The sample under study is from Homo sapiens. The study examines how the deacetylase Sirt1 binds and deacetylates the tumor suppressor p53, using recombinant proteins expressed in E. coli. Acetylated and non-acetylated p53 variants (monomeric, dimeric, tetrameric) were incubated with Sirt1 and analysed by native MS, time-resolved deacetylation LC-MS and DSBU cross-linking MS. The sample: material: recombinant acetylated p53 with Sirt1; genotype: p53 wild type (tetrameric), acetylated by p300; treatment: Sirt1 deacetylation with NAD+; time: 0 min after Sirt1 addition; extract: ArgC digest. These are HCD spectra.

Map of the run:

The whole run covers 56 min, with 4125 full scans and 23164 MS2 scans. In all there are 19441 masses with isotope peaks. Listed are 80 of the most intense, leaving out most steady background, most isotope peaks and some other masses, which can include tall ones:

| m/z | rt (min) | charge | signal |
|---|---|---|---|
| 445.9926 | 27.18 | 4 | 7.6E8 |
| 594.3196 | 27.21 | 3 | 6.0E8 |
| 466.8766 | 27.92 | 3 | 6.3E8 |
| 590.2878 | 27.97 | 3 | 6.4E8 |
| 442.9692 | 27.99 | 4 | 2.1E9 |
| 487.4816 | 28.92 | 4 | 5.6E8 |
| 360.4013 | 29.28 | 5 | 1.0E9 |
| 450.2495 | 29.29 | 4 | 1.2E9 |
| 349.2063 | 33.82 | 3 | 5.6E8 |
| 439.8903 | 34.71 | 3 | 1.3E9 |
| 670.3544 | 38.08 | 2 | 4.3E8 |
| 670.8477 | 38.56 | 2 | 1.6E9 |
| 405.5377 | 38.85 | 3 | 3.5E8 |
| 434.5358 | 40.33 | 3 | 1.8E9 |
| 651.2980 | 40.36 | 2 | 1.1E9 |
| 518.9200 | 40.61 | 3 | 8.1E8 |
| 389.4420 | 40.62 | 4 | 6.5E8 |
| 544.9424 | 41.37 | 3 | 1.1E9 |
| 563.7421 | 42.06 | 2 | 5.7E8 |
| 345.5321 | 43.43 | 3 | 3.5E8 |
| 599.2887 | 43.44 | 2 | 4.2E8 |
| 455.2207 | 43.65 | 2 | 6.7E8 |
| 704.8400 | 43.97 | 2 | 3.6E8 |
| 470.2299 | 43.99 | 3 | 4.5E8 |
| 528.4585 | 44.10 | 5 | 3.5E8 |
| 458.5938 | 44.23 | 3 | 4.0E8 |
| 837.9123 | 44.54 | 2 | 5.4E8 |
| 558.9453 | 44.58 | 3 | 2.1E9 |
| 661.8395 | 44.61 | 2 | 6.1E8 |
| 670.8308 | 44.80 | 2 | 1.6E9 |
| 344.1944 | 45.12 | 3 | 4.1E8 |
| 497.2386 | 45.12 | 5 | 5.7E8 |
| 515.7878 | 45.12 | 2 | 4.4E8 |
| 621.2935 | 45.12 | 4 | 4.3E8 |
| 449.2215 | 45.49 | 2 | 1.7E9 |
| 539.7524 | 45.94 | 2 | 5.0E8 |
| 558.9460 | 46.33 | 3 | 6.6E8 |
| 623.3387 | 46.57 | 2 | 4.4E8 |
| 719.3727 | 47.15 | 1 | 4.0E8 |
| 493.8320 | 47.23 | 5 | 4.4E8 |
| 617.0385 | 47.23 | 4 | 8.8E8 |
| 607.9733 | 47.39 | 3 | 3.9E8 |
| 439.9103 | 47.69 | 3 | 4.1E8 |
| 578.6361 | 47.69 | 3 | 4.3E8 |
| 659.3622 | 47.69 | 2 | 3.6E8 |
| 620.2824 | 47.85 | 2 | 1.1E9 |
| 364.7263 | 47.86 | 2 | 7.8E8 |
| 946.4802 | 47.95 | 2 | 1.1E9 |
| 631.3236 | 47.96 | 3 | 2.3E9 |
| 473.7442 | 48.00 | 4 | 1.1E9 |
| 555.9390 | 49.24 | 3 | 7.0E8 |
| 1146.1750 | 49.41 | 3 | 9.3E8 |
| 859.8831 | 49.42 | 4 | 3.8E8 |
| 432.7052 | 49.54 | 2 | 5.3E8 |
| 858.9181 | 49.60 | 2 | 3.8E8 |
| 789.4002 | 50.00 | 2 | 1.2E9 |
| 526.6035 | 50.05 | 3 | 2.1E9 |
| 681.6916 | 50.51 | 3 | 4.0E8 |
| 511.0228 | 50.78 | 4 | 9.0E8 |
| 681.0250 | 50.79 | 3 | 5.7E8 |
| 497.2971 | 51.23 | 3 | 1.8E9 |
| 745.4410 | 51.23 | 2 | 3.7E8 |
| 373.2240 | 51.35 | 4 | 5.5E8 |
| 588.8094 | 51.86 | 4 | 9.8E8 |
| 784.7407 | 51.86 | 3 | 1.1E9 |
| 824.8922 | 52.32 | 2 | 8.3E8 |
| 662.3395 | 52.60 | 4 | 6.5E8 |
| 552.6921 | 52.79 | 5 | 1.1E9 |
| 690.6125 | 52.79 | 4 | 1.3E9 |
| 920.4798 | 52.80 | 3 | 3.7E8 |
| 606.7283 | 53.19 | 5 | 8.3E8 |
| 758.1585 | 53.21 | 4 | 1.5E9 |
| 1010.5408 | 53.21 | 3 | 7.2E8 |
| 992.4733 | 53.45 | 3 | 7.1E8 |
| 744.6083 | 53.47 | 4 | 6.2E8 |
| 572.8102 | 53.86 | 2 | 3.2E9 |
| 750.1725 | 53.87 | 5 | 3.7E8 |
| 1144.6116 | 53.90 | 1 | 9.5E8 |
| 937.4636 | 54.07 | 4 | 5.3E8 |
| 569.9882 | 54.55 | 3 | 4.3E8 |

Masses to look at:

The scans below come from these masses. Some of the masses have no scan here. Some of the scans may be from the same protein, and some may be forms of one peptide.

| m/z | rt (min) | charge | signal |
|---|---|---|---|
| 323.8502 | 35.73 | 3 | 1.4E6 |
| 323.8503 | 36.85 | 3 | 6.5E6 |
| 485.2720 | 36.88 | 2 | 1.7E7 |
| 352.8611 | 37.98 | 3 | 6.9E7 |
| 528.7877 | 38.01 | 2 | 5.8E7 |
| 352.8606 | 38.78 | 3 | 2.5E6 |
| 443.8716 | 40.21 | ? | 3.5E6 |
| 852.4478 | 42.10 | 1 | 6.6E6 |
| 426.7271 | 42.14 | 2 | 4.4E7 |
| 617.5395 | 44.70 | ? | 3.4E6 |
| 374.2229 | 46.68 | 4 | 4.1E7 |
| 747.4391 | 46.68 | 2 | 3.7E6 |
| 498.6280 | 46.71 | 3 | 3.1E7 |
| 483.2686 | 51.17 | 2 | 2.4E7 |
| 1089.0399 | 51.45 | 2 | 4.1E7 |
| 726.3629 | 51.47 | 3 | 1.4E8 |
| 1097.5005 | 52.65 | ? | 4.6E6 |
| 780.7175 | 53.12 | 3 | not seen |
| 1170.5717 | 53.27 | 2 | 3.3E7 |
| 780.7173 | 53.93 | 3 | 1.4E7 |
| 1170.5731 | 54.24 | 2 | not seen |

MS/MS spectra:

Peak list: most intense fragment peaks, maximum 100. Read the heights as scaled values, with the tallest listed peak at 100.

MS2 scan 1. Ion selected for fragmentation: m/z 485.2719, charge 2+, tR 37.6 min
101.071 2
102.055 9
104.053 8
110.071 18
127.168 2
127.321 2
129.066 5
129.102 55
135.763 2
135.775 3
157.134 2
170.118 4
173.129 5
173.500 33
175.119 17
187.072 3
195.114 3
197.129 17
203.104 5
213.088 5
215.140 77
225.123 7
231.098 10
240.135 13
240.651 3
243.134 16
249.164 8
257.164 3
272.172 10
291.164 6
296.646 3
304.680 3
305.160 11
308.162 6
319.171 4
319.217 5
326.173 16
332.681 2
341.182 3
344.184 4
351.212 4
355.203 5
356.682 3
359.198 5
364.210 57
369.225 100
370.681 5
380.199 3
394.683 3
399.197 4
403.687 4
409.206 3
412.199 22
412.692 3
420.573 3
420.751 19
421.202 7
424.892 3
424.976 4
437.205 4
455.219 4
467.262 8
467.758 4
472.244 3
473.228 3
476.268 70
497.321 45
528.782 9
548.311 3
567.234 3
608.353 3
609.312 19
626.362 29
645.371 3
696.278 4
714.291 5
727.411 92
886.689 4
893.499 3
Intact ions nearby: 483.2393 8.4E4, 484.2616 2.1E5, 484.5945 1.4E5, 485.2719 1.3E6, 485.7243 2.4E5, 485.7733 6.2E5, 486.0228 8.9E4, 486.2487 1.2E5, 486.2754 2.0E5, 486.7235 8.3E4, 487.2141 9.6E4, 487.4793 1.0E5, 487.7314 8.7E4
Peak identities: a(1) (102.06) | y(1) (175.12) | int. PP (195.11) | int. TE-CO (203.10) | int. TE-H2O (213.09) | a(2) (215.14) | b(2)-H2O (225.12) | int. TE (231.10) | y(4)-NH3^2 (240.65) | b(2) (243.13) | y(4)^2 (249.16) | y(2) (272.17) | y(5)-H2O^2 (304.68) | b(3)-H2O (326.17) | b(3) (344.18) | y(3)-H2O (351.21) | y(6)-H2O^2 (355.20) | y(6)^2 (364.21) | y(3) (369.23) | y(7)^2 (420.75) | b(4)-H2O (455.22) | b(4) (473.23) | p-H2O^2 (476.27) | y(4) (497.32) | y(5)-H2O (608.35) | y(5) (626.36) | y(6) (727.41)
Top candidate: EITEKPPR - 0.99
From: NAD-dependent protein deacetylase sirtuin-1 (SIRT1, Q96EB6)

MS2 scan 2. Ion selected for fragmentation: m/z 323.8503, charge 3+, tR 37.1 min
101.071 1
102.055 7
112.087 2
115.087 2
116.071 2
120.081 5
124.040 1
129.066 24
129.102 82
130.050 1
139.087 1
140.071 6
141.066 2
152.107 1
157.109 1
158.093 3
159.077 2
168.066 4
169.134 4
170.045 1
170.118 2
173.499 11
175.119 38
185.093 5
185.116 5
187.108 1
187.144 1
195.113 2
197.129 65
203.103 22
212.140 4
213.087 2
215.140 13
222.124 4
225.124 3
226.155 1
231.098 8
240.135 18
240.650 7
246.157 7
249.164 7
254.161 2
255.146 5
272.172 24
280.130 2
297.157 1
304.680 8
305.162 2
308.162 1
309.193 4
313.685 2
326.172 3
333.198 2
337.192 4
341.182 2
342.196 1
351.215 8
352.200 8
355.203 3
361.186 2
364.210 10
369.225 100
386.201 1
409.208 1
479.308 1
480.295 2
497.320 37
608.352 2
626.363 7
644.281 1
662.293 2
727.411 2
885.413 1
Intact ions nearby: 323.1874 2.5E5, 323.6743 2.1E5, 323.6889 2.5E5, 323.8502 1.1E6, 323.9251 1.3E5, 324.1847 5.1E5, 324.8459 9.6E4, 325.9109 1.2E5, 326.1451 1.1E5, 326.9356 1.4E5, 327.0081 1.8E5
The same neutral mass as scan 1, in a different charge state and at about the same time. The peaks in common include that scan's y(1), y(2), y(3), y(4), y(4)^2, y(5), y(6) and y(6)^2.
Peak identities: a(1) (102.06) | imm R-NH3 (112.09) | y(1)-H2O (157.11) | y(1)-NH3 (158.09) | y(1) (175.12) | y(3)^2 (185.12) | int. PP (195.11) | int. TE-CO (203.10) | int. TE-H2O (213.09) | a(2) (215.14) | b(2)-H2O (225.12) | int. KP (226.16) | int. TE (231.10) | y(4)-NH3^2 (240.65) | y(4)^2 (249.16) | y(2)-H2O (254.16) | y(2)-NH3 (255.15) | y(2) (272.17) | y(5)-H2O^2 (304.68) | y(5)^2 (313.69) | b(3)-H2O (326.17) | y(3)-H2O (351.22) | y(3)-NH3 (352.20) | y(6)-H2O^2 (355.20) | y(6)^2 (364.21) | y(3) (369.23) | y(4)-H2O (479.31) | y(4)-NH3 (480.30) | y(4) (497.32) | y(5)-H2O (608.35) | y(5) (626.36) | y(6) (727.41)
Top candidate: EITEKPPR - 0.99
From: NAD-dependent protein deacetylase sirtuin-1 (SIRT1, Q96EB6)

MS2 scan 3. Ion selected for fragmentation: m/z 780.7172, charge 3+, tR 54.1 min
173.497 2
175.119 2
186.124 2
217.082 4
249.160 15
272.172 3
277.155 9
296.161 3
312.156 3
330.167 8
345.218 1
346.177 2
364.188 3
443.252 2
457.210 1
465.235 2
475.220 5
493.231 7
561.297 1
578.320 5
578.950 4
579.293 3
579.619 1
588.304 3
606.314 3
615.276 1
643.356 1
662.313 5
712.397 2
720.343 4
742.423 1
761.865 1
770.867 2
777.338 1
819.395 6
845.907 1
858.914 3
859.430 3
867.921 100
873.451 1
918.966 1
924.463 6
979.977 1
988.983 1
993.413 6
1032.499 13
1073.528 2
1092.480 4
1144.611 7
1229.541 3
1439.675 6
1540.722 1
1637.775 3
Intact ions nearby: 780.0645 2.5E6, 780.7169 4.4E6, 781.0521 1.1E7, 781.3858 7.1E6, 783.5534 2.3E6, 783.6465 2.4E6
Peak identities: y(1) (175.12) | int. SE (217.08) | a(2) (249.16) | b(2) (277.16) | int. PPT (296.16) | int. LSE-H2O (312.16) | int. LSE (330.17) | b(3)-H2O (346.18) | b(3) (364.19) | int. LSEL (443.25) | a(4) (465.24) | b(4)-H2O (475.22) | b(4) (493.23) | a(5) (578.32) | b(5)-H2O (588.30) | b(5) (606.31) | y(11)^2 (615.28) | int. PPTPLH (643.36) | y(6) (662.31) | y(13)^2 (720.34) | y(14)-H2O^2 (761.87) | y(14)^2 (770.87) | y(7) (777.34) | y(15)^2 (819.40) | y(16)-H2O^2 (858.91) | y(16)^2 (867.92) | y(17)^2 (924.46) | y(18)-H2O^2 (979.98) | y(18)^2 (988.98) | y(9) (993.41) | y(19)^2 (1032.50) | y(10) (1092.48) | y(11) (1229.54) | y(13) (1439.68) | y(14) (1540.72) | y(15) (1637.78)
Top candidate: YLSELPPTPLHVSEDSSSPER - 0.99
From: NAD-dependent protein deacetylase sirtuin-1 (SIRT1, Q96EB6)

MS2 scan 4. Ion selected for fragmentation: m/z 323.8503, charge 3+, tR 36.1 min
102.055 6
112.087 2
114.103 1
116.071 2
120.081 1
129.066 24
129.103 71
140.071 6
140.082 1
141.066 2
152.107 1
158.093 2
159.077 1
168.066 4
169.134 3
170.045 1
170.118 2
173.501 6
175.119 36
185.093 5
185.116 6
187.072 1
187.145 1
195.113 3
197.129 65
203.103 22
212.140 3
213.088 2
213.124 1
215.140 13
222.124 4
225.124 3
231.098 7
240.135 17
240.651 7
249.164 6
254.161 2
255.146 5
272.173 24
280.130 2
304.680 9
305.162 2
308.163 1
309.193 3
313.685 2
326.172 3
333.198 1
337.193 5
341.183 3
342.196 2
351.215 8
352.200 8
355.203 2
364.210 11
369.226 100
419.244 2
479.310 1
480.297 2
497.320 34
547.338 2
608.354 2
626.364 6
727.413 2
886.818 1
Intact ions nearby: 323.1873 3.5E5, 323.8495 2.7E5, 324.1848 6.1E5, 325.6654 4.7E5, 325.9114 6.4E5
The same precursor as scan 2. Recurring here: that scan's y(3), y(3)^2, y(4), y(4)^2, y(5), y(5)^2, y(6) and y(6)^2.
Peak identities: a(1) (102.06) | imm R-NH3 (112.09) | y(1)-NH3 (158.09) | y(1) (175.12) | y(3)^2 (185.12) | int. PP (195.11) | int. TE-CO (203.10) | int. TE-H2O (213.09) | a(2) (215.14) | b(2)-H2O (225.12) | int. TE (231.10) | y(4)-NH3^2 (240.65) | y(4)^2 (249.16) | y(2)-H2O (254.16) | y(2)-NH3 (255.15) | y(2) (272.17) | y(5)-H2O^2 (304.68) | y(5)^2 (313.69) | b(3)-H2O (326.17) | y(3)-H2O (351.22) | y(3)-NH3 (352.20) | y(6)-H2O^2 (355.20) | y(6)^2 (364.21) | y(3) (369.23) | y(4)-H2O (479.31) | y(4)-NH3 (480.30) | y(4) (497.32) | y(5)-H2O (608.35) | y(5) (626.36) | y(6) (727.41)
Top candidate: EITEKPPR - 0.99
From: NAD-dependent protein deacetylase sirtuin-1 (SIRT1, Q96EB6)

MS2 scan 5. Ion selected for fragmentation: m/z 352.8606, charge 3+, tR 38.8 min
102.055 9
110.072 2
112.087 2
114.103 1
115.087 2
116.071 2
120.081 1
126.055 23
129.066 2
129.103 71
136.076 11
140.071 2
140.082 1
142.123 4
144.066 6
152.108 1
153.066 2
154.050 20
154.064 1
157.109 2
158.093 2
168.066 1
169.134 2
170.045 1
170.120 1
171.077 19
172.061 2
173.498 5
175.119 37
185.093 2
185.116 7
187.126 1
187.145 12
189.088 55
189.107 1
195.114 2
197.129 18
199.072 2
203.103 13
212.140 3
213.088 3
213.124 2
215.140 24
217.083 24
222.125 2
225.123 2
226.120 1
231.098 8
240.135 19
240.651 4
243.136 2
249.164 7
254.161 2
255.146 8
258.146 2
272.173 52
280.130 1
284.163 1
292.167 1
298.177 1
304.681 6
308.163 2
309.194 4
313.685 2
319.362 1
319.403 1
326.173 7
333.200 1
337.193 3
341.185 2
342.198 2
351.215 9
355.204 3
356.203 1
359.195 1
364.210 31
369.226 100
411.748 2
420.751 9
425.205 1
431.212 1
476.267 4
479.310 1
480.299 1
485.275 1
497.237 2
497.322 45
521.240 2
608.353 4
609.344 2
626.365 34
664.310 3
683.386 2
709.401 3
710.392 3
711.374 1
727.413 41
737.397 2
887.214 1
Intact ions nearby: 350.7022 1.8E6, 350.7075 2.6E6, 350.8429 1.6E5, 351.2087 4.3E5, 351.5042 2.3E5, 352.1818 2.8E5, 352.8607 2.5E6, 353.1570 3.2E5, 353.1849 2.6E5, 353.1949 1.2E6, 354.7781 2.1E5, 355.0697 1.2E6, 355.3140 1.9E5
Against scan 1, this peptide measures about 87.03 Da heavier. Recurring here: that scan's y(2), y(3), y(4), y(4)^2, y(5), y(6), y(6)^2 and y(7)^2. Shifted by that mass: that scan's b(3) to 431.21 (b(4) here).
Peak identities: imm E (102.06) | imm R-NH3 (112.09) | y(1)-H2O (157.11) | y(1)-NH3 (158.09) | y(1) (175.12) | y(3)^2 (185.12) | int. IT-CO (187.15) | a(2) (189.09) | int. PP (195.11) | int. IT-H2O (197.13) | b(2)-H2O (199.07) | int. TE-CO (203.10) | int. TE-H2O (213.09) | int. IT (215.14) | b(2) (217.08) | int. EI-H2O (225.12) | int. TE (231.10) | int. EK-H2O (240.14) | y(4)-NH3^2 (240.65) | int. EI (243.14) | y(4)^2 (249.16) | y(2)-H2O (254.16) | y(2)-NH3 (255.15) | int. EK (258.15) | y(2) (272.17) | y(5)-H2O^2 (304.68) | y(5)^2 (313.69) | int. TEK-H2O (341.19) | y(3)-H2O (351.22) | y(6)-H2O^2 (355.20) | int. TEK (359.20) | y(6)^2 (364.21) | y(3) (369.23) | y(7)-H2O^2 (411.75) | y(7)^2 (420.75) | b(4) (431.21) | y(8)-H2O^2 (476.27) | y(4)-H2O (479.31) | y(4)-NH3 (480.30) | y(8)^2 (485.28) | y(4) (497.32) | y(5)-H2O (608.35) | y(5)-NH3 (609.34) | y(5) (626.37) | y(6)-H2O (709.40) | y(6)-NH3 (710.39) | y(6) (727.41)
Top candidate: SEITEKPPR - 0.99
From: NAD-dependent protein deacetylase sirtuin-1 (SIRT1, Q96EB6)

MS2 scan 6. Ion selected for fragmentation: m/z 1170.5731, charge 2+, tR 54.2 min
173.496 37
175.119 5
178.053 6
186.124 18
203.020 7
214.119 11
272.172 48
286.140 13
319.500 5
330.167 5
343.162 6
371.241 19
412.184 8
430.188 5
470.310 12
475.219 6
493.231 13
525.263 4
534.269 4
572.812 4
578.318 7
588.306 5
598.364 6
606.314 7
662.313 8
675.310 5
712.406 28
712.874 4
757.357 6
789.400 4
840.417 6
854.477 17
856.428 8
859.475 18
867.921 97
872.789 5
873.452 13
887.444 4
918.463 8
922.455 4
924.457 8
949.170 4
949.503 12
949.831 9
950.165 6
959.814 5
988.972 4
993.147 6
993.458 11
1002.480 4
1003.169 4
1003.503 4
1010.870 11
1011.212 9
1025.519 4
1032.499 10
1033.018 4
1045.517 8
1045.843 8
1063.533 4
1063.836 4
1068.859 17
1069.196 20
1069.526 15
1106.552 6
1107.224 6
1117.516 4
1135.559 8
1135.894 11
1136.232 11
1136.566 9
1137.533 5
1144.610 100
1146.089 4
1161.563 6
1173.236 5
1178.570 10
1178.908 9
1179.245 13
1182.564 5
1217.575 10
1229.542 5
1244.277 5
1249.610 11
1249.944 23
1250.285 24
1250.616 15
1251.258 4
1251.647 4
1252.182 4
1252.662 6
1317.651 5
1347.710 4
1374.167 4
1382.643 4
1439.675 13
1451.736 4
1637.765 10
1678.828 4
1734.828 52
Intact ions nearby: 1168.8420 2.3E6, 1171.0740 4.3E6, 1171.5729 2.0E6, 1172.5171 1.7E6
Same neutral mass as scan 3, in a different charge state and at about the same time. Shared peaks include that scan's y(6), y(11), y(13), y(15), y(16)^2, y(17)^2, y(18)^2 and y(19)^2.
Peak identities: y(1) (175.12) | int. LSE (330.17) | b(4)-H2O (475.22) | b(4) (493.23) | a(5) (578.32) | b(5)-H2O (588.31) | b(5) (606.31) | y(6) (662.31) | y(16)^2 (867.92) | y(17)^2 (924.46) | y(18)^2 (988.97) | y(19)^2 (1032.50) | p-H2O^2 (1161.56) | y(11) (1229.54) | b(12) (1347.71) | y(13) (1439.68) | y(15) (1637.77) | b(15) (1678.83) | y(16) (1734.83)
Top candidate: YLSELPPTPLHVSEDSSSPER - 0.98
From: NAD-dependent protein deacetylase sirtuin-1 (SIRT1, Q96EB6)

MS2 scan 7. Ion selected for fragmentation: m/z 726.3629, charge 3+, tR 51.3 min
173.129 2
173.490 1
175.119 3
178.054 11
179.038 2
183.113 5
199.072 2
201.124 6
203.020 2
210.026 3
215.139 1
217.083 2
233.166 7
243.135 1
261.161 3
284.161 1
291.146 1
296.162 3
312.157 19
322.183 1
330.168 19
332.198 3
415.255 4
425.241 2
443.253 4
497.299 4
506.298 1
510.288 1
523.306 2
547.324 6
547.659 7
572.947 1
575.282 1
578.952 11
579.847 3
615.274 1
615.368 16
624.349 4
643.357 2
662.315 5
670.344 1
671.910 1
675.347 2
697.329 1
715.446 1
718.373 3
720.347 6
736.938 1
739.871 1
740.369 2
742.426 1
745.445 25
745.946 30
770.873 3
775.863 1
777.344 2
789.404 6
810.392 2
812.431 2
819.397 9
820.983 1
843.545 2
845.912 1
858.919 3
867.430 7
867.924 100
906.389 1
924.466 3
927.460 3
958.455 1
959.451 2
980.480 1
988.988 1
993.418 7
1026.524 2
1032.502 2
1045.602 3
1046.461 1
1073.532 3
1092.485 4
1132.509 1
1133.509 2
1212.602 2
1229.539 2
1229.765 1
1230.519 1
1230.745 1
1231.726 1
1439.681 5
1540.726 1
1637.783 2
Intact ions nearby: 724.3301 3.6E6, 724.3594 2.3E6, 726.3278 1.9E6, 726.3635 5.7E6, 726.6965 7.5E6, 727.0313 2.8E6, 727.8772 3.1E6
Relative to scan 3, the neutral mass is about 163.06 Da lighter. Shared peaks include scan 3's y(14), y(14)^2, y(15), y(15)^2, y(16)^2, y(17)^2, y(18)^2 and y(19)^2. Shifted by that mass: scan 3's b(3) to 201.12 (b(2) here), b(4) to 330.17 (b(3) here), b(5) to 443.25 (b(4) here).
Peak identities: a(2) (173.13) | y(1) (175.12) | b(2)-H2O (183.11) | int. SE-H2O (199.07) | b(2) (201.12) | int. EL-CO (215.14) | int. SE (217.08) | int. EL (243.14) | int. PPT (296.16) | b(3)-H2O (312.16) | b(3) (330.17) | a(4) (415.26) | b(4)-H2O (425.24) | b(4) (443.25) | int. PPTPL (506.30) | y(5) (575.28) | y(11)^2 (615.27) | int. PPTPLH (643.36) | y(6) (662.32) | y(13)^2 (720.35) | y(14)^2 (770.87) | y(7) (777.34) | y(15)-H2O^2 (810.39) | y(15)^2 (819.40) | y(16)-H2O^2 (858.92) | y(16)^2 (867.92) | y(8) (906.39) | y(17)^2 (924.47) | y(18)-NH3^2 (980.48) | y(18)^2 (988.99) | y(9) (993.42) | y(19)^2 (1032.50) | y(10) (1092.49) | y(11) (1229.54) | y(13) (1439.68) | y(14) (1540.73) | y(15) (1637.78)
Top candidate: LSELPPTPLHVSEDSSSPER - 0.99
From: NAD-dependent protein deacetylase sirtuin-1 (SIRT1, Q96EB6)

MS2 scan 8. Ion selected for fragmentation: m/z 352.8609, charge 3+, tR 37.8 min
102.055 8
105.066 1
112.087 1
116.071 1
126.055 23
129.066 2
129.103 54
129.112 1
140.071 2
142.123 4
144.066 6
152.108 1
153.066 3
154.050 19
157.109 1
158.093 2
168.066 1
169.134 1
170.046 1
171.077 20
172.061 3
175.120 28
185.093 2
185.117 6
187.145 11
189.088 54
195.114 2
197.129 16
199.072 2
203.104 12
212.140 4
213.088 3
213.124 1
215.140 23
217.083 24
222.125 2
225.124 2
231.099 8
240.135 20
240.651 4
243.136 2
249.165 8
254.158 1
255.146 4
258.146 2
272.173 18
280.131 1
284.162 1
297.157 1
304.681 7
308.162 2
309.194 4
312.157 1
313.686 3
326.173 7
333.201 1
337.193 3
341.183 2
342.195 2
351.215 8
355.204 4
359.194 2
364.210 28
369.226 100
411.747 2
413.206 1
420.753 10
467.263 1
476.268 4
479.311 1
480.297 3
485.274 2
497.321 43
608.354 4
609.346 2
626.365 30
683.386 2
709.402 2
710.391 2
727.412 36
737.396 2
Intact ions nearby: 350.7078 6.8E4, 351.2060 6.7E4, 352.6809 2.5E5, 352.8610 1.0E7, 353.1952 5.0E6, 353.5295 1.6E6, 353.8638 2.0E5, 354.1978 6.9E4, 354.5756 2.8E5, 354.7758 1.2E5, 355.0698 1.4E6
The same precursor as scan 5. Shared peaks include scan 5's y(4), y(4)^2, y(5), y(5)^2, y(6), y(6)^2, y(7)^2 and y(8)^2.
Peak identities: imm E (102.06) | imm R-NH3 (112.09) | y(1)-H2O (157.11) | y(1)-NH3 (158.09) | y(1) (175.12) | y(3)^2 (185.12) | int. IT-CO (187.15) | a(2) (189.09) | int. PP (195.11) | int. IT-H2O (197.13) | b(2)-H2O (199.07) | int. TE-CO (203.10) | int. TE-H2O (213.09) | int. IT (215.14) | b(2) (217.08) | int. EI-H2O (225.12) | int. TE (231.10) | int. EK-H2O (240.14) | y(4)-NH3^2 (240.65) | int. EI (243.14) | y(4)^2 (249.17) | y(2)-NH3 (255.15) | int. EK (258.15) | y(2) (272.17) | y(5)-H2O^2 (304.68) | b(3)-H2O (312.16) | y(5)^2 (313.69) | int. TEK-H2O (341.18) | y(3)-H2O (351.22) | y(6)-H2O^2 (355.20) | int. TEK (359.19) | y(6)^2 (364.21) | y(3) (369.23) | y(7)-H2O^2 (411.75) | b(4)-H2O (413.21) | y(7)^2 (420.75) | y(8)-H2O^2 (476.27) | y(4)-H2O (479.31) | y(4)-NH3 (480.30) | y(8)^2 (485.27) | y(4) (497.32) | y(5)-H2O (608.35) | y(5) (626.37) | y(6)-H2O (709.40) | y(6)-NH3 (710.39) | y(6) (727.41)
Top candidate: SEITEKPPR - 0.99
From: NAD-dependent protein deacetylase sirtuin-1 (SIRT1, Q96EB6)

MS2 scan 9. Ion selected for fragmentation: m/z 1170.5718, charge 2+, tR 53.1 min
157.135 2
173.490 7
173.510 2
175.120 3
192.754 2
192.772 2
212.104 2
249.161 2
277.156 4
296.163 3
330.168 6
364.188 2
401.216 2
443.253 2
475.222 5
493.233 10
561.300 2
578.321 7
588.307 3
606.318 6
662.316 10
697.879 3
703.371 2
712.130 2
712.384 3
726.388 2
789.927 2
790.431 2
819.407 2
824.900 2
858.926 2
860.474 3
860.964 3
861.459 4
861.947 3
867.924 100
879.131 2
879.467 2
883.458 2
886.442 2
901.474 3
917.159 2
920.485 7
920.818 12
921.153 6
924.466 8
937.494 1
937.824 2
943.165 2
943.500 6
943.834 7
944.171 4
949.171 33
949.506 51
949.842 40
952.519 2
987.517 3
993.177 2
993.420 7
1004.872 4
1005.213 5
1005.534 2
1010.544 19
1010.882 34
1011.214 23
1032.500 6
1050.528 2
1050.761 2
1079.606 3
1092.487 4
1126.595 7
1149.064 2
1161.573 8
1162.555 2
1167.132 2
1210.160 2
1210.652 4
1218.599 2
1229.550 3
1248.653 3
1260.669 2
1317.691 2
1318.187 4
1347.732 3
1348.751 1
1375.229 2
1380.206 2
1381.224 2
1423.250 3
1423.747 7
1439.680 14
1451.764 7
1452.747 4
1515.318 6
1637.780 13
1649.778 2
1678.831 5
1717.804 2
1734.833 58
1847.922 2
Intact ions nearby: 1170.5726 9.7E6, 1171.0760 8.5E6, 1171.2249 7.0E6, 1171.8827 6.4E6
The same neutral mass as scan 3, in a different charge state. Recurring here: that scan's y(10), y(11), y(13), y(15), y(15)^2, y(16)^2, y(17)^2 and y(19)^2.
Peak identities: y(1) (175.12) | a(2) (249.16) | b(2) (277.16) | int. PPT (296.16) | int. LSE (330.17) | b(3) (364.19) | y(3) (401.22) | int. LSEL (443.25) | b(4)-H2O (475.22) | b(4) (493.23) | a(5) (578.32) | b(5)-H2O (588.31) | b(5) (606.32) | y(6) (662.32) | b(6) (703.37) | y(15)^2 (819.41) | y(16)-H2O^2 (858.93) | y(16)^2 (867.92) | b(8)-H2O (883.46) | b(8) (901.47) | y(17)^2 (924.47) | y(9) (993.42) | y(19)^2 (1032.50) | y(10) (1092.49) | p-H2O^2 (1161.57) | y(11) (1229.55) | b(11) (1248.65) | b(12) (1347.73) | y(13) (1439.68) | y(15) (1637.78) | b(15) (1678.83) | y(16)-NH3 (1717.80) | y(16) (1734.83) | y(17) (1847.92)
Top candidate: YLSELPPTPLHVSEDSSSPER - 0.99
From: NAD-dependent protein deacetylase sirtuin-1 (SIRT1, Q96EB6)

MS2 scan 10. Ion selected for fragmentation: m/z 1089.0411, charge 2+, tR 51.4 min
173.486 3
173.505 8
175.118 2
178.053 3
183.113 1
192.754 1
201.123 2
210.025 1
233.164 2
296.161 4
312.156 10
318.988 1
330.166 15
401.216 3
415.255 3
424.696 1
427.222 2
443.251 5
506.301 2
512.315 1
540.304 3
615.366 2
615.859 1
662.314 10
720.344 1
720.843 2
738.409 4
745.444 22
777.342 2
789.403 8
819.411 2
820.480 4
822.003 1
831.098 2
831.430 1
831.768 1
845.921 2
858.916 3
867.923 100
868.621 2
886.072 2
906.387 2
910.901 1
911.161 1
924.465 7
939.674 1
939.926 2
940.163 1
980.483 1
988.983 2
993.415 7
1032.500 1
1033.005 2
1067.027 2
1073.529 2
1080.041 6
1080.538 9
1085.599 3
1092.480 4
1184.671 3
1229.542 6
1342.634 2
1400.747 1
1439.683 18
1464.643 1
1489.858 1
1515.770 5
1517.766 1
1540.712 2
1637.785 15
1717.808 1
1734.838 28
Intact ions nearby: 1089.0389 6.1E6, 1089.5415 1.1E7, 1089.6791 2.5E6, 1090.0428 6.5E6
Same neutral mass as scan 7, at another charge and at about the same time. Shared peaks include that scan's y(11), y(13), y(13)^2, y(15), y(16)^2, y(17)^2, y(18)^2 and y(19)^2.
Peak identities: y(1) (175.12) | b(2)-H2O (183.11) | b(2) (201.12) | int. PPT (296.16) | b(3)-H2O (312.16) | b(3) (330.17) | y(3) (401.22) | a(4) (415.26) | int. SELP (427.22) | b(4) (443.25) | int. PPTPL (506.30) | b(5) (540.30) | y(6) (662.31) | y(13)^2 (720.34) | y(13)^2 M+1 (720.84) | b(7) (738.41) | y(7) (777.34) | y(16)-H2O^2 (858.92) | y(16)^2 (867.92) | y(8) (906.39) | y(17)^2 (924.47) | y(18)^2 (988.98) | y(9) (993.42) | y(19)^2 (1032.50) | y(19)^2 M+1 (1033.01) | p-H2O^2 (1080.04) | p-NH3^2 (1080.54) | b(10) (1085.60) | y(10) (1092.48) | b(11) (1184.67) | y(11) (1229.54) | y(12) (1342.63) | b(13) (1400.75) | y(13) (1439.68) | b(14) (1515.77) | y(15) (1637.79) | y(16)-NH3 (1717.81) | y(16) (1734.84)
Top candidate: LSELPPTPLHVSEDSSSPER - 0.99
From: NAD-dependent protein deacetylase sirtuin-1 (SIRT1, Q96EB6)

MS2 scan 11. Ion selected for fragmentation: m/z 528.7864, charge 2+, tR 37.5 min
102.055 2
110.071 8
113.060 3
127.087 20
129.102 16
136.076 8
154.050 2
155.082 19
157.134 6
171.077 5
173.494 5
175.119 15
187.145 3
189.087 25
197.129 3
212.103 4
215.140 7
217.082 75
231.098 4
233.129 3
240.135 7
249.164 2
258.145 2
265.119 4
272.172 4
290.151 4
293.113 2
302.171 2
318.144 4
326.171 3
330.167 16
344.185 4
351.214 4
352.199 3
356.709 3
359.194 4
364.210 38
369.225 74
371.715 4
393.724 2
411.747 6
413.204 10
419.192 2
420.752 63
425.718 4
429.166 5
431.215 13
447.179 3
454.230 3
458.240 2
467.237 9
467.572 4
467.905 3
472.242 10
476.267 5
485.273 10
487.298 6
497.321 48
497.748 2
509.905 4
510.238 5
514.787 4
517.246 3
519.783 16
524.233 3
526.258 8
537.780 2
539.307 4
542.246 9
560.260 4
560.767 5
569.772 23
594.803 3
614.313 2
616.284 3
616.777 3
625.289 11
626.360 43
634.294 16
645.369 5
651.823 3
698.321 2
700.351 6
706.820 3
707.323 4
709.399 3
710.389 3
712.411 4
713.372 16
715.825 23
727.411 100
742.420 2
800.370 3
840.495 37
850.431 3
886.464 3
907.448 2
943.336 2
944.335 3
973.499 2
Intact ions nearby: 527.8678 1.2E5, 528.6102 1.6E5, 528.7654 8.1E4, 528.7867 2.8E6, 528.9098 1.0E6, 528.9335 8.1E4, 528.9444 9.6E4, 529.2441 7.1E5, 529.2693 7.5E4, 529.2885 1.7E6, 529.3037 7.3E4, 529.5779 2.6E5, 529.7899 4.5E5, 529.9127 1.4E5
Same neutral mass as scan 5, at another charge. The peaks in common include scan 5's y(3), y(4), y(4)^2, y(5), y(6), y(6)^2, y(7)^2 and y(8)^2.
Peak identities: imm E (102.06) | y(1) (175.12) | int. IT-CO (187.15) | a(2) (189.09) | int. IT-H2O (197.13) | int. IT (215.14) | b(2) (217.08) | int. TE (231.10) | int. EK-H2O (240.14) | y(4)^2 (249.16) | int. EK (258.15) | y(2) (272.17) | a(3) (302.17) | int. EIT-H2O (326.17) | b(3) (330.17) | int. EIT (344.19) | y(3)-H2O (351.21) | y(3)-NH3 (352.20) | int. TEK (359.19) | y(6)^2 (364.21) | y(3) (369.23) | y(7)-H2O^2 (411.75) | b(4)-H2O (413.20) | y(7)^2 (420.75) | b(4) (431.22) | y(8)-H2O^2 (476.27) | y(8)^2 (485.27) | y(4) (497.32) | p-H2O^2 (519.78) | b(5)-H2O (542.25) | b(5) (560.26) | y(5) (626.36) | y(6)-H2O (709.40) | y(6)-NH3 (710.39) | y(6) (727.41) | y(7) (840.50)
Top candidate: SEITEKPPR - 0.99
From: NAD-dependent protein deacetylase sirtuin-1 (SIRT1, Q96EB6)

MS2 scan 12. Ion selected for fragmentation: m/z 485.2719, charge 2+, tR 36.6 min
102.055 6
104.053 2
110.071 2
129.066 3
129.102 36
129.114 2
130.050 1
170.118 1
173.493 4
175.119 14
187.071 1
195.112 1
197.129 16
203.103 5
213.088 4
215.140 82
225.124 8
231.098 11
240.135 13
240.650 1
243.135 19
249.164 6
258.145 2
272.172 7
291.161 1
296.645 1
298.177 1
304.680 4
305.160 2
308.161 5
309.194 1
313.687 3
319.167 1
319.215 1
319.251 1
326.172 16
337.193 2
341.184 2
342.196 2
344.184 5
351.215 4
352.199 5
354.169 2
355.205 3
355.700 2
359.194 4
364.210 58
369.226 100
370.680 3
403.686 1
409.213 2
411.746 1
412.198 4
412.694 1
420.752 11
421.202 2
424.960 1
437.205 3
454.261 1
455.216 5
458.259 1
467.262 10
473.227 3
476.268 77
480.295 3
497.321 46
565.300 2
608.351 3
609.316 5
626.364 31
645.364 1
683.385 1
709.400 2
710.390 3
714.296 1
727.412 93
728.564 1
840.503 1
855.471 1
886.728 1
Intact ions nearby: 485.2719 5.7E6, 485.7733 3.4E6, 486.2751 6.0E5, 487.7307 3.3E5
The same precursor as scan 1. Shared peaks include scan 1's y(2), y(3), y(4), y(4)^2, y(5), y(6), y(6)^2 and y(7)^2.
Peak identities: a(1) (102.06) | imm R (129.11) | y(1) (175.12) | int. PP (195.11) | int. TE-CO (203.10) | int. TE-H2O (213.09) | a(2) (215.14) | b(2)-H2O (225.12) | int. TE (231.10) | int. EK-H2O (240.14) | y(4)-NH3^2 (240.65) | b(2) (243.14) | y(4)^2 (249.16) | int. EK (258.15) | y(2) (272.17) | y(5)-H2O^2 (304.68) | y(5)^2 (313.69) | b(3)-H2O (326.17) | int. TEK-H2O (341.18) | b(3) (344.18) | y(3)-H2O (351.22) | y(3)-NH3 (352.20) | y(6)-H2O^2 (355.21) | y(6)-NH3^2 (355.70) | int. TEK (359.19) | y(6)^2 (364.21) | y(3) (369.23) | y(7)-H2O^2 (411.75) | y(7)^2 (420.75) | b(4)-H2O (455.22) | b(4) (473.23) | p-H2O^2 (476.27) | y(4)-NH3 (480.30) | y(4) (497.32) | y(5)-H2O (608.35) | y(5) (626.36) | y(6)-H2O (709.40) | y(6)-NH3 (710.39) | y(6) (727.41) | y(7) (840.50)
Top candidate: EITEKPPR - 0.99
From: NAD-dependent protein deacetylase sirtuin-1 (SIRT1, Q96EB6)

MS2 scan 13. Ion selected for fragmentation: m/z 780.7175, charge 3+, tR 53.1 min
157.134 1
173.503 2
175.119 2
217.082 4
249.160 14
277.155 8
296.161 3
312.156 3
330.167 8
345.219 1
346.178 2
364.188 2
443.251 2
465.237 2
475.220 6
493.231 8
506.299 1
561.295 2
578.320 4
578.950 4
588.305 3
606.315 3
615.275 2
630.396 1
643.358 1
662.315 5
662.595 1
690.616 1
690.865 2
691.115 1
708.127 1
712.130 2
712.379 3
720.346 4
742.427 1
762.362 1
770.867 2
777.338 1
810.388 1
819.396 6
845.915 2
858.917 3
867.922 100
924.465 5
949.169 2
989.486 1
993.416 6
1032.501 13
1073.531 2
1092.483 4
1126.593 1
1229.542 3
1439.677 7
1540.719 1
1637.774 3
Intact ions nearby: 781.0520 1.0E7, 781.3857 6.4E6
Same precursor as scan 3. Recurring here: scan 3's y(13)^2, y(14), y(14)^2, y(15), y(15)^2, y(16)^2, y(17)^2 and y(19)^2.
Peak identities: y(1) (175.12) | int. SE (217.08) | a(2) (249.16) | b(2) (277.16) | int. PPT (296.16) | int. LSE-H2O (312.16) | int. LSE (330.17) | b(3)-H2O (346.18) | b(3) (364.19) | int. LSEL (443.25) | a(4) (465.24) | b(4)-H2O (475.22) | b(4) (493.23) | int. PPTPL (506.30) | a(5) (578.32) | b(5)-H2O (588.31) | b(5) (606.32) | y(11)^2 (615.28) | int. PPTPLH (643.36) | y(6) (662.32) | y(13)^2 (720.35) | y(14)-NH3^2 (762.36) | y(14)^2 (770.87) | y(7) (777.34) | y(15)-H2O^2 (810.39) | y(15)^2 (819.40) | y(16)-H2O^2 (858.92) | y(16)^2 (867.92) | y(17)^2 (924.47) | y(9) (993.42) | y(19)^2 (1032.50) | y(10) (1092.48) | y(11) (1229.54) | y(13) (1439.68) | y(14) (1540.72) | y(15) (1637.77)
Top candidate: YLSELPPTPLHVSEDSSSPER - 0.99
From: NAD-dependent protein deacetylase sirtuin-1 (SIRT1, Q96EB6)

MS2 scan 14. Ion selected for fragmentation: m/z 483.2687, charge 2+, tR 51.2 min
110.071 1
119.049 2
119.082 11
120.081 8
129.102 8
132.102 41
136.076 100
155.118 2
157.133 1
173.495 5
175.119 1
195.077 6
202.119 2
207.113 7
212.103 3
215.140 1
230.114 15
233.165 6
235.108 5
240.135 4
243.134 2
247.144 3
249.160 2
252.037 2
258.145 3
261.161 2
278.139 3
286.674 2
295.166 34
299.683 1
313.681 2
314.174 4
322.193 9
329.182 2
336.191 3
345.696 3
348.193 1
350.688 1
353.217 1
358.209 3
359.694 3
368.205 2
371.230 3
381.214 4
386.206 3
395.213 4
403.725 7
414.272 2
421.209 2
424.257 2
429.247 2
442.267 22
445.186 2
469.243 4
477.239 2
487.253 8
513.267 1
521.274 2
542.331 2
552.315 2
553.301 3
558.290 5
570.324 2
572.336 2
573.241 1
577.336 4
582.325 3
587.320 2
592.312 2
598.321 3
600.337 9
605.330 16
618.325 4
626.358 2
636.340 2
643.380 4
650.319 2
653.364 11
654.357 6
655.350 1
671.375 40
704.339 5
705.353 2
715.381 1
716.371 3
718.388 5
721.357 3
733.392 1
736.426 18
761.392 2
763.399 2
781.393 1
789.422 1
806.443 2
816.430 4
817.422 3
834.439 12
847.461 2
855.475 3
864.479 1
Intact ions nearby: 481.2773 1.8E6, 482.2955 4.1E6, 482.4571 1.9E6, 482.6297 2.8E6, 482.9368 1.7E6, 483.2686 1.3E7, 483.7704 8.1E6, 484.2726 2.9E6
Peak identities: y(1) (132.10) | imm Y (136.08) | a(2) (202.12) | int. AY-CO (207.11) | b(2)-H2O (212.10) | int. EL-CO (215.14) | b(2) (230.11) | int. AY (235.11) | int. KE-H2O (240.14) | int. EL (243.13) | int. KE (258.15) | y(2) (295.17) | int. ELA (314.17) | b(6)^2 (336.19) | y(3)-H2O (348.19) | int. KEL-H2O (353.22) | b(3) (358.21) | int. KEL (371.23) | int. QKE (386.21) | int. KELA (442.27) | b(4)-H2O (469.24) | int. ELAY (477.24) | b(4) (487.25) | b(5)-H2O (582.33) | b(5) (600.34) | a(6) (643.38) | b(6)-H2O (653.36) | b(6) (671.38) | y(6) (736.43) | a(7) (806.44) | b(7)-H2O (816.43) | b(7) (834.44) | y(7)-NH3 (847.46) | y(7) (864.48)
Top candidate: TQKELAYL - 0.99
From: NAD-dependent protein deacetylase sirtuin-1 (SIRT1, Q96EB6)

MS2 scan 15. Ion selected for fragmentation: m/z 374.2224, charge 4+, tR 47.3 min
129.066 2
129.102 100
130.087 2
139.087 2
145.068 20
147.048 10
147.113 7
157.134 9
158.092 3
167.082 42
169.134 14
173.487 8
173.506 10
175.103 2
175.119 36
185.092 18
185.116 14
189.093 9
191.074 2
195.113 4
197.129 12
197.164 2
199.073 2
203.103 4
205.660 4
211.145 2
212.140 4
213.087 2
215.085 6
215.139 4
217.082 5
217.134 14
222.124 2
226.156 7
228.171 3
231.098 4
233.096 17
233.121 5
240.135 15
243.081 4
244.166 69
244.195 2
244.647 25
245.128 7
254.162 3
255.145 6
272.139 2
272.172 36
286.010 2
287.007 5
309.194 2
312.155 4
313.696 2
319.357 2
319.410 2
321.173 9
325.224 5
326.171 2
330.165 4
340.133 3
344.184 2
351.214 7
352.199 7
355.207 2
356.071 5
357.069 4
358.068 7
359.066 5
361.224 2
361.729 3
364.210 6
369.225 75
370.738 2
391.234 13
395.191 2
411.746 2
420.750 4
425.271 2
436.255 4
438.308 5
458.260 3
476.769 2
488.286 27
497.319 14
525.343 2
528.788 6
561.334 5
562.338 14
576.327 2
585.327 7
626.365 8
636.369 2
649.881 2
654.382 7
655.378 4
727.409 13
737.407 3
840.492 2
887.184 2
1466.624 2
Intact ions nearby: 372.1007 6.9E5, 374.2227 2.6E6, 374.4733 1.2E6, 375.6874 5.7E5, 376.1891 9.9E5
Against scan 8, this peptide measures about 437.30 Da heavier. Shared peaks include scan 8's y(2), y(3), y(3)^2, y(4), y(5), y(6), y(6)^2 and y(7)^2. Shifted by that mass: scan 8's b(2) to 654.38 (b(6) here).
Peak identities: y(1)-NH3 (158.09) | a(2) (169.13) | y(1) (175.12) | y(3)^2 (185.12) | b(2) (197.13) | b(4)-NH3^2 (211.15) | y(2)-H2O (254.16) | y(2)-NH3 (255.15) | y(2) (272.17) | int. LSE-H2O (312.16) | b(3) (325.22) | int. EIT-H2O (326.17) | int. LSE (330.17) | int. EIT (344.18) | y(3)-H2O (351.21) | y(3)-NH3 (352.20) | y(6)-H2O^2 (355.21) | y(6)^2 (364.21) | y(3) (369.23) | y(7)-H2O^2 (411.75) | y(7)^2 (420.75) | b(4) (438.31) | int. KLSE (458.26) | y(4) (497.32) | b(5) (525.34) | y(9)^2 (528.79) | y(10)-H2O^2 (576.33) | y(10)^2 (585.33) | y(5) (626.37) | b(6)-H2O (636.37) | b(6) (654.38) | y(6) (727.41) | y(7) (840.49)
Top candidate: PVKLSEITEKPPR - 0.99
From: NAD-dependent protein deacetylase sirtuin-1 (SIRT1, Q96EB6)

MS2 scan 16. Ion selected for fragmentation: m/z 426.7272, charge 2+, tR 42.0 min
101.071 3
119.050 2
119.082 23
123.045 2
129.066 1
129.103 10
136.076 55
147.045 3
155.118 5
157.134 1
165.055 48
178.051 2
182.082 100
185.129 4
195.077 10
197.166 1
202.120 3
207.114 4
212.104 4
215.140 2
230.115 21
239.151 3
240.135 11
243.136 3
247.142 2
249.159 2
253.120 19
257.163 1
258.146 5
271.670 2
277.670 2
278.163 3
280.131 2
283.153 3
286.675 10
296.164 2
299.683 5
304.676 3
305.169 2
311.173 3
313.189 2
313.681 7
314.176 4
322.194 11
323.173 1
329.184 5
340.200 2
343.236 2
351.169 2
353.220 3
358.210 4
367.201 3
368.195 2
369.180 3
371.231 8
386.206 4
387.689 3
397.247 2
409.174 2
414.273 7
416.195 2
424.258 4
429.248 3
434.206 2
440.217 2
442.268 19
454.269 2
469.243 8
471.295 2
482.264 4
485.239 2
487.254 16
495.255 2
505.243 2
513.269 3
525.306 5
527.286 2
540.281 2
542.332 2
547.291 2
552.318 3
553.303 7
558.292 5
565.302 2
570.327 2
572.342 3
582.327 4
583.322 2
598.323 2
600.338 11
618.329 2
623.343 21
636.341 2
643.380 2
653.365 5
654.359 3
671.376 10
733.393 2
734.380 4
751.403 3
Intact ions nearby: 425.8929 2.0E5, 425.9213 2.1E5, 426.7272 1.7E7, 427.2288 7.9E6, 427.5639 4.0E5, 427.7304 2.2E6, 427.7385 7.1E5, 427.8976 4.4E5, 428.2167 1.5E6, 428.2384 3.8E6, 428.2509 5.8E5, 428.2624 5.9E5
Relative to scan 14, the neutral mass is about 113.08 Da lighter. Shared peaks include that scan's b(2), b(3), b(4), b(5) and b(6). Shifted by that mass: that scan's y(2) to 182.08 (y(1) here), y(6) to 623.34 (y(5) here), y(7) to 751.40 (y(6) here).
Peak identities: imm Q (101.07) | imm Y (136.08) | int. LA-CO (157.13) | y(1) (182.08) | int. LA (185.13) | a(2) (202.12) | b(2)-H2O (212.10) | int. EL-CO (215.14) | b(2) (230.12) | int. KE-H2O (240.14) | int. EL (243.14) | y(2) (253.12) | int. QK (257.16) | int. KE (258.15) | b(3)-H2O (340.20) | int. KEL-H2O (353.22) | b(3) (358.21) | y(6)-H2O^2 (367.20) | int. QKE-H2O (368.20) | int. KEL (371.23) | int. QKE (386.21) | int. KELA (442.27) | b(4)-H2O (469.24) | b(4) (487.25) | a(5) (572.34) | b(5)-H2O (582.33) | b(5) (600.34) | y(5) (623.34) | a(6) (643.38) | b(6)-H2O (653.37) | b(6) (671.38) | y(6)-H2O (733.39) | y(6)-NH3 (734.38) | y(6) (751.40)
Top candidate: TQKELAY - 0.99
From: NAD-dependent protein deacetylase sirtuin-1 (SIRT1, Q96EB6)

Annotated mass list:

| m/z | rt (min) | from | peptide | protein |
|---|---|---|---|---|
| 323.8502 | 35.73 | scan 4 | EITEKPPR | SIRT1 |
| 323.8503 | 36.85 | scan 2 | EITEKPPR | SIRT1 |
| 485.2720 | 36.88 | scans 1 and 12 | EITEKPPR | SIRT1 |
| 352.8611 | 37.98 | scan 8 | SEITEKPPR | SIRT1 |
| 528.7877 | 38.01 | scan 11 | SEITEKPPR | SIRT1 |
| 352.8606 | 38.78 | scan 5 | SEITEKPPR | SIRT1 |
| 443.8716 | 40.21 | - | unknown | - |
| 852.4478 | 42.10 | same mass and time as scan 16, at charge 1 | TQKELAY | SIRT1 |
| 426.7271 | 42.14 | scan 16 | TQKELAY | SIRT1 |
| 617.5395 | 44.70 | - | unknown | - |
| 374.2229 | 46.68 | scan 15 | PVKLSEITEKPPR | SIRT1 |
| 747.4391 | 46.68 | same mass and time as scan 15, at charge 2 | PVKLSEITEKPPR | SIRT1 |
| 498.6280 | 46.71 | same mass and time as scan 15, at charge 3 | PVKLSEITEKPPR | SIRT1 |
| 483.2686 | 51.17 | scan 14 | TQKELAYL | SIRT1 |
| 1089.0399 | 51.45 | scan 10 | LSELPPTPLHVSEDSSSPER | SIRT1 |
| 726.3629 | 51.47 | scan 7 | LSELPPTPLHVSEDSSSPER | SIRT1 |
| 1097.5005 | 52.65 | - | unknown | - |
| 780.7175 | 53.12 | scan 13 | YLSELPPTPLHVSEDSSSPER | SIRT1 |
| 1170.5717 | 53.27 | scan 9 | YLSELPPTPLHVSEDSSSPER | SIRT1 |
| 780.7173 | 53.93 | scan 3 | YLSELPPTPLHVSEDSSSPER | SIRT1 |
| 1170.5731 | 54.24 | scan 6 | YLSELPPTPLHVSEDSSSPER | SIRT1 |

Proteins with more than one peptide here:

- Scans 1, 2, 3, 4, 5, 6, 7, 8, 9, 10, 11, 12, 13, 14, 15 and 16: 7 peptides of NAD-dependent protein deacetylase sirtuin-1 (SIRT1, Q96EB6). These scans cover residues 504-543 of its 747 residues.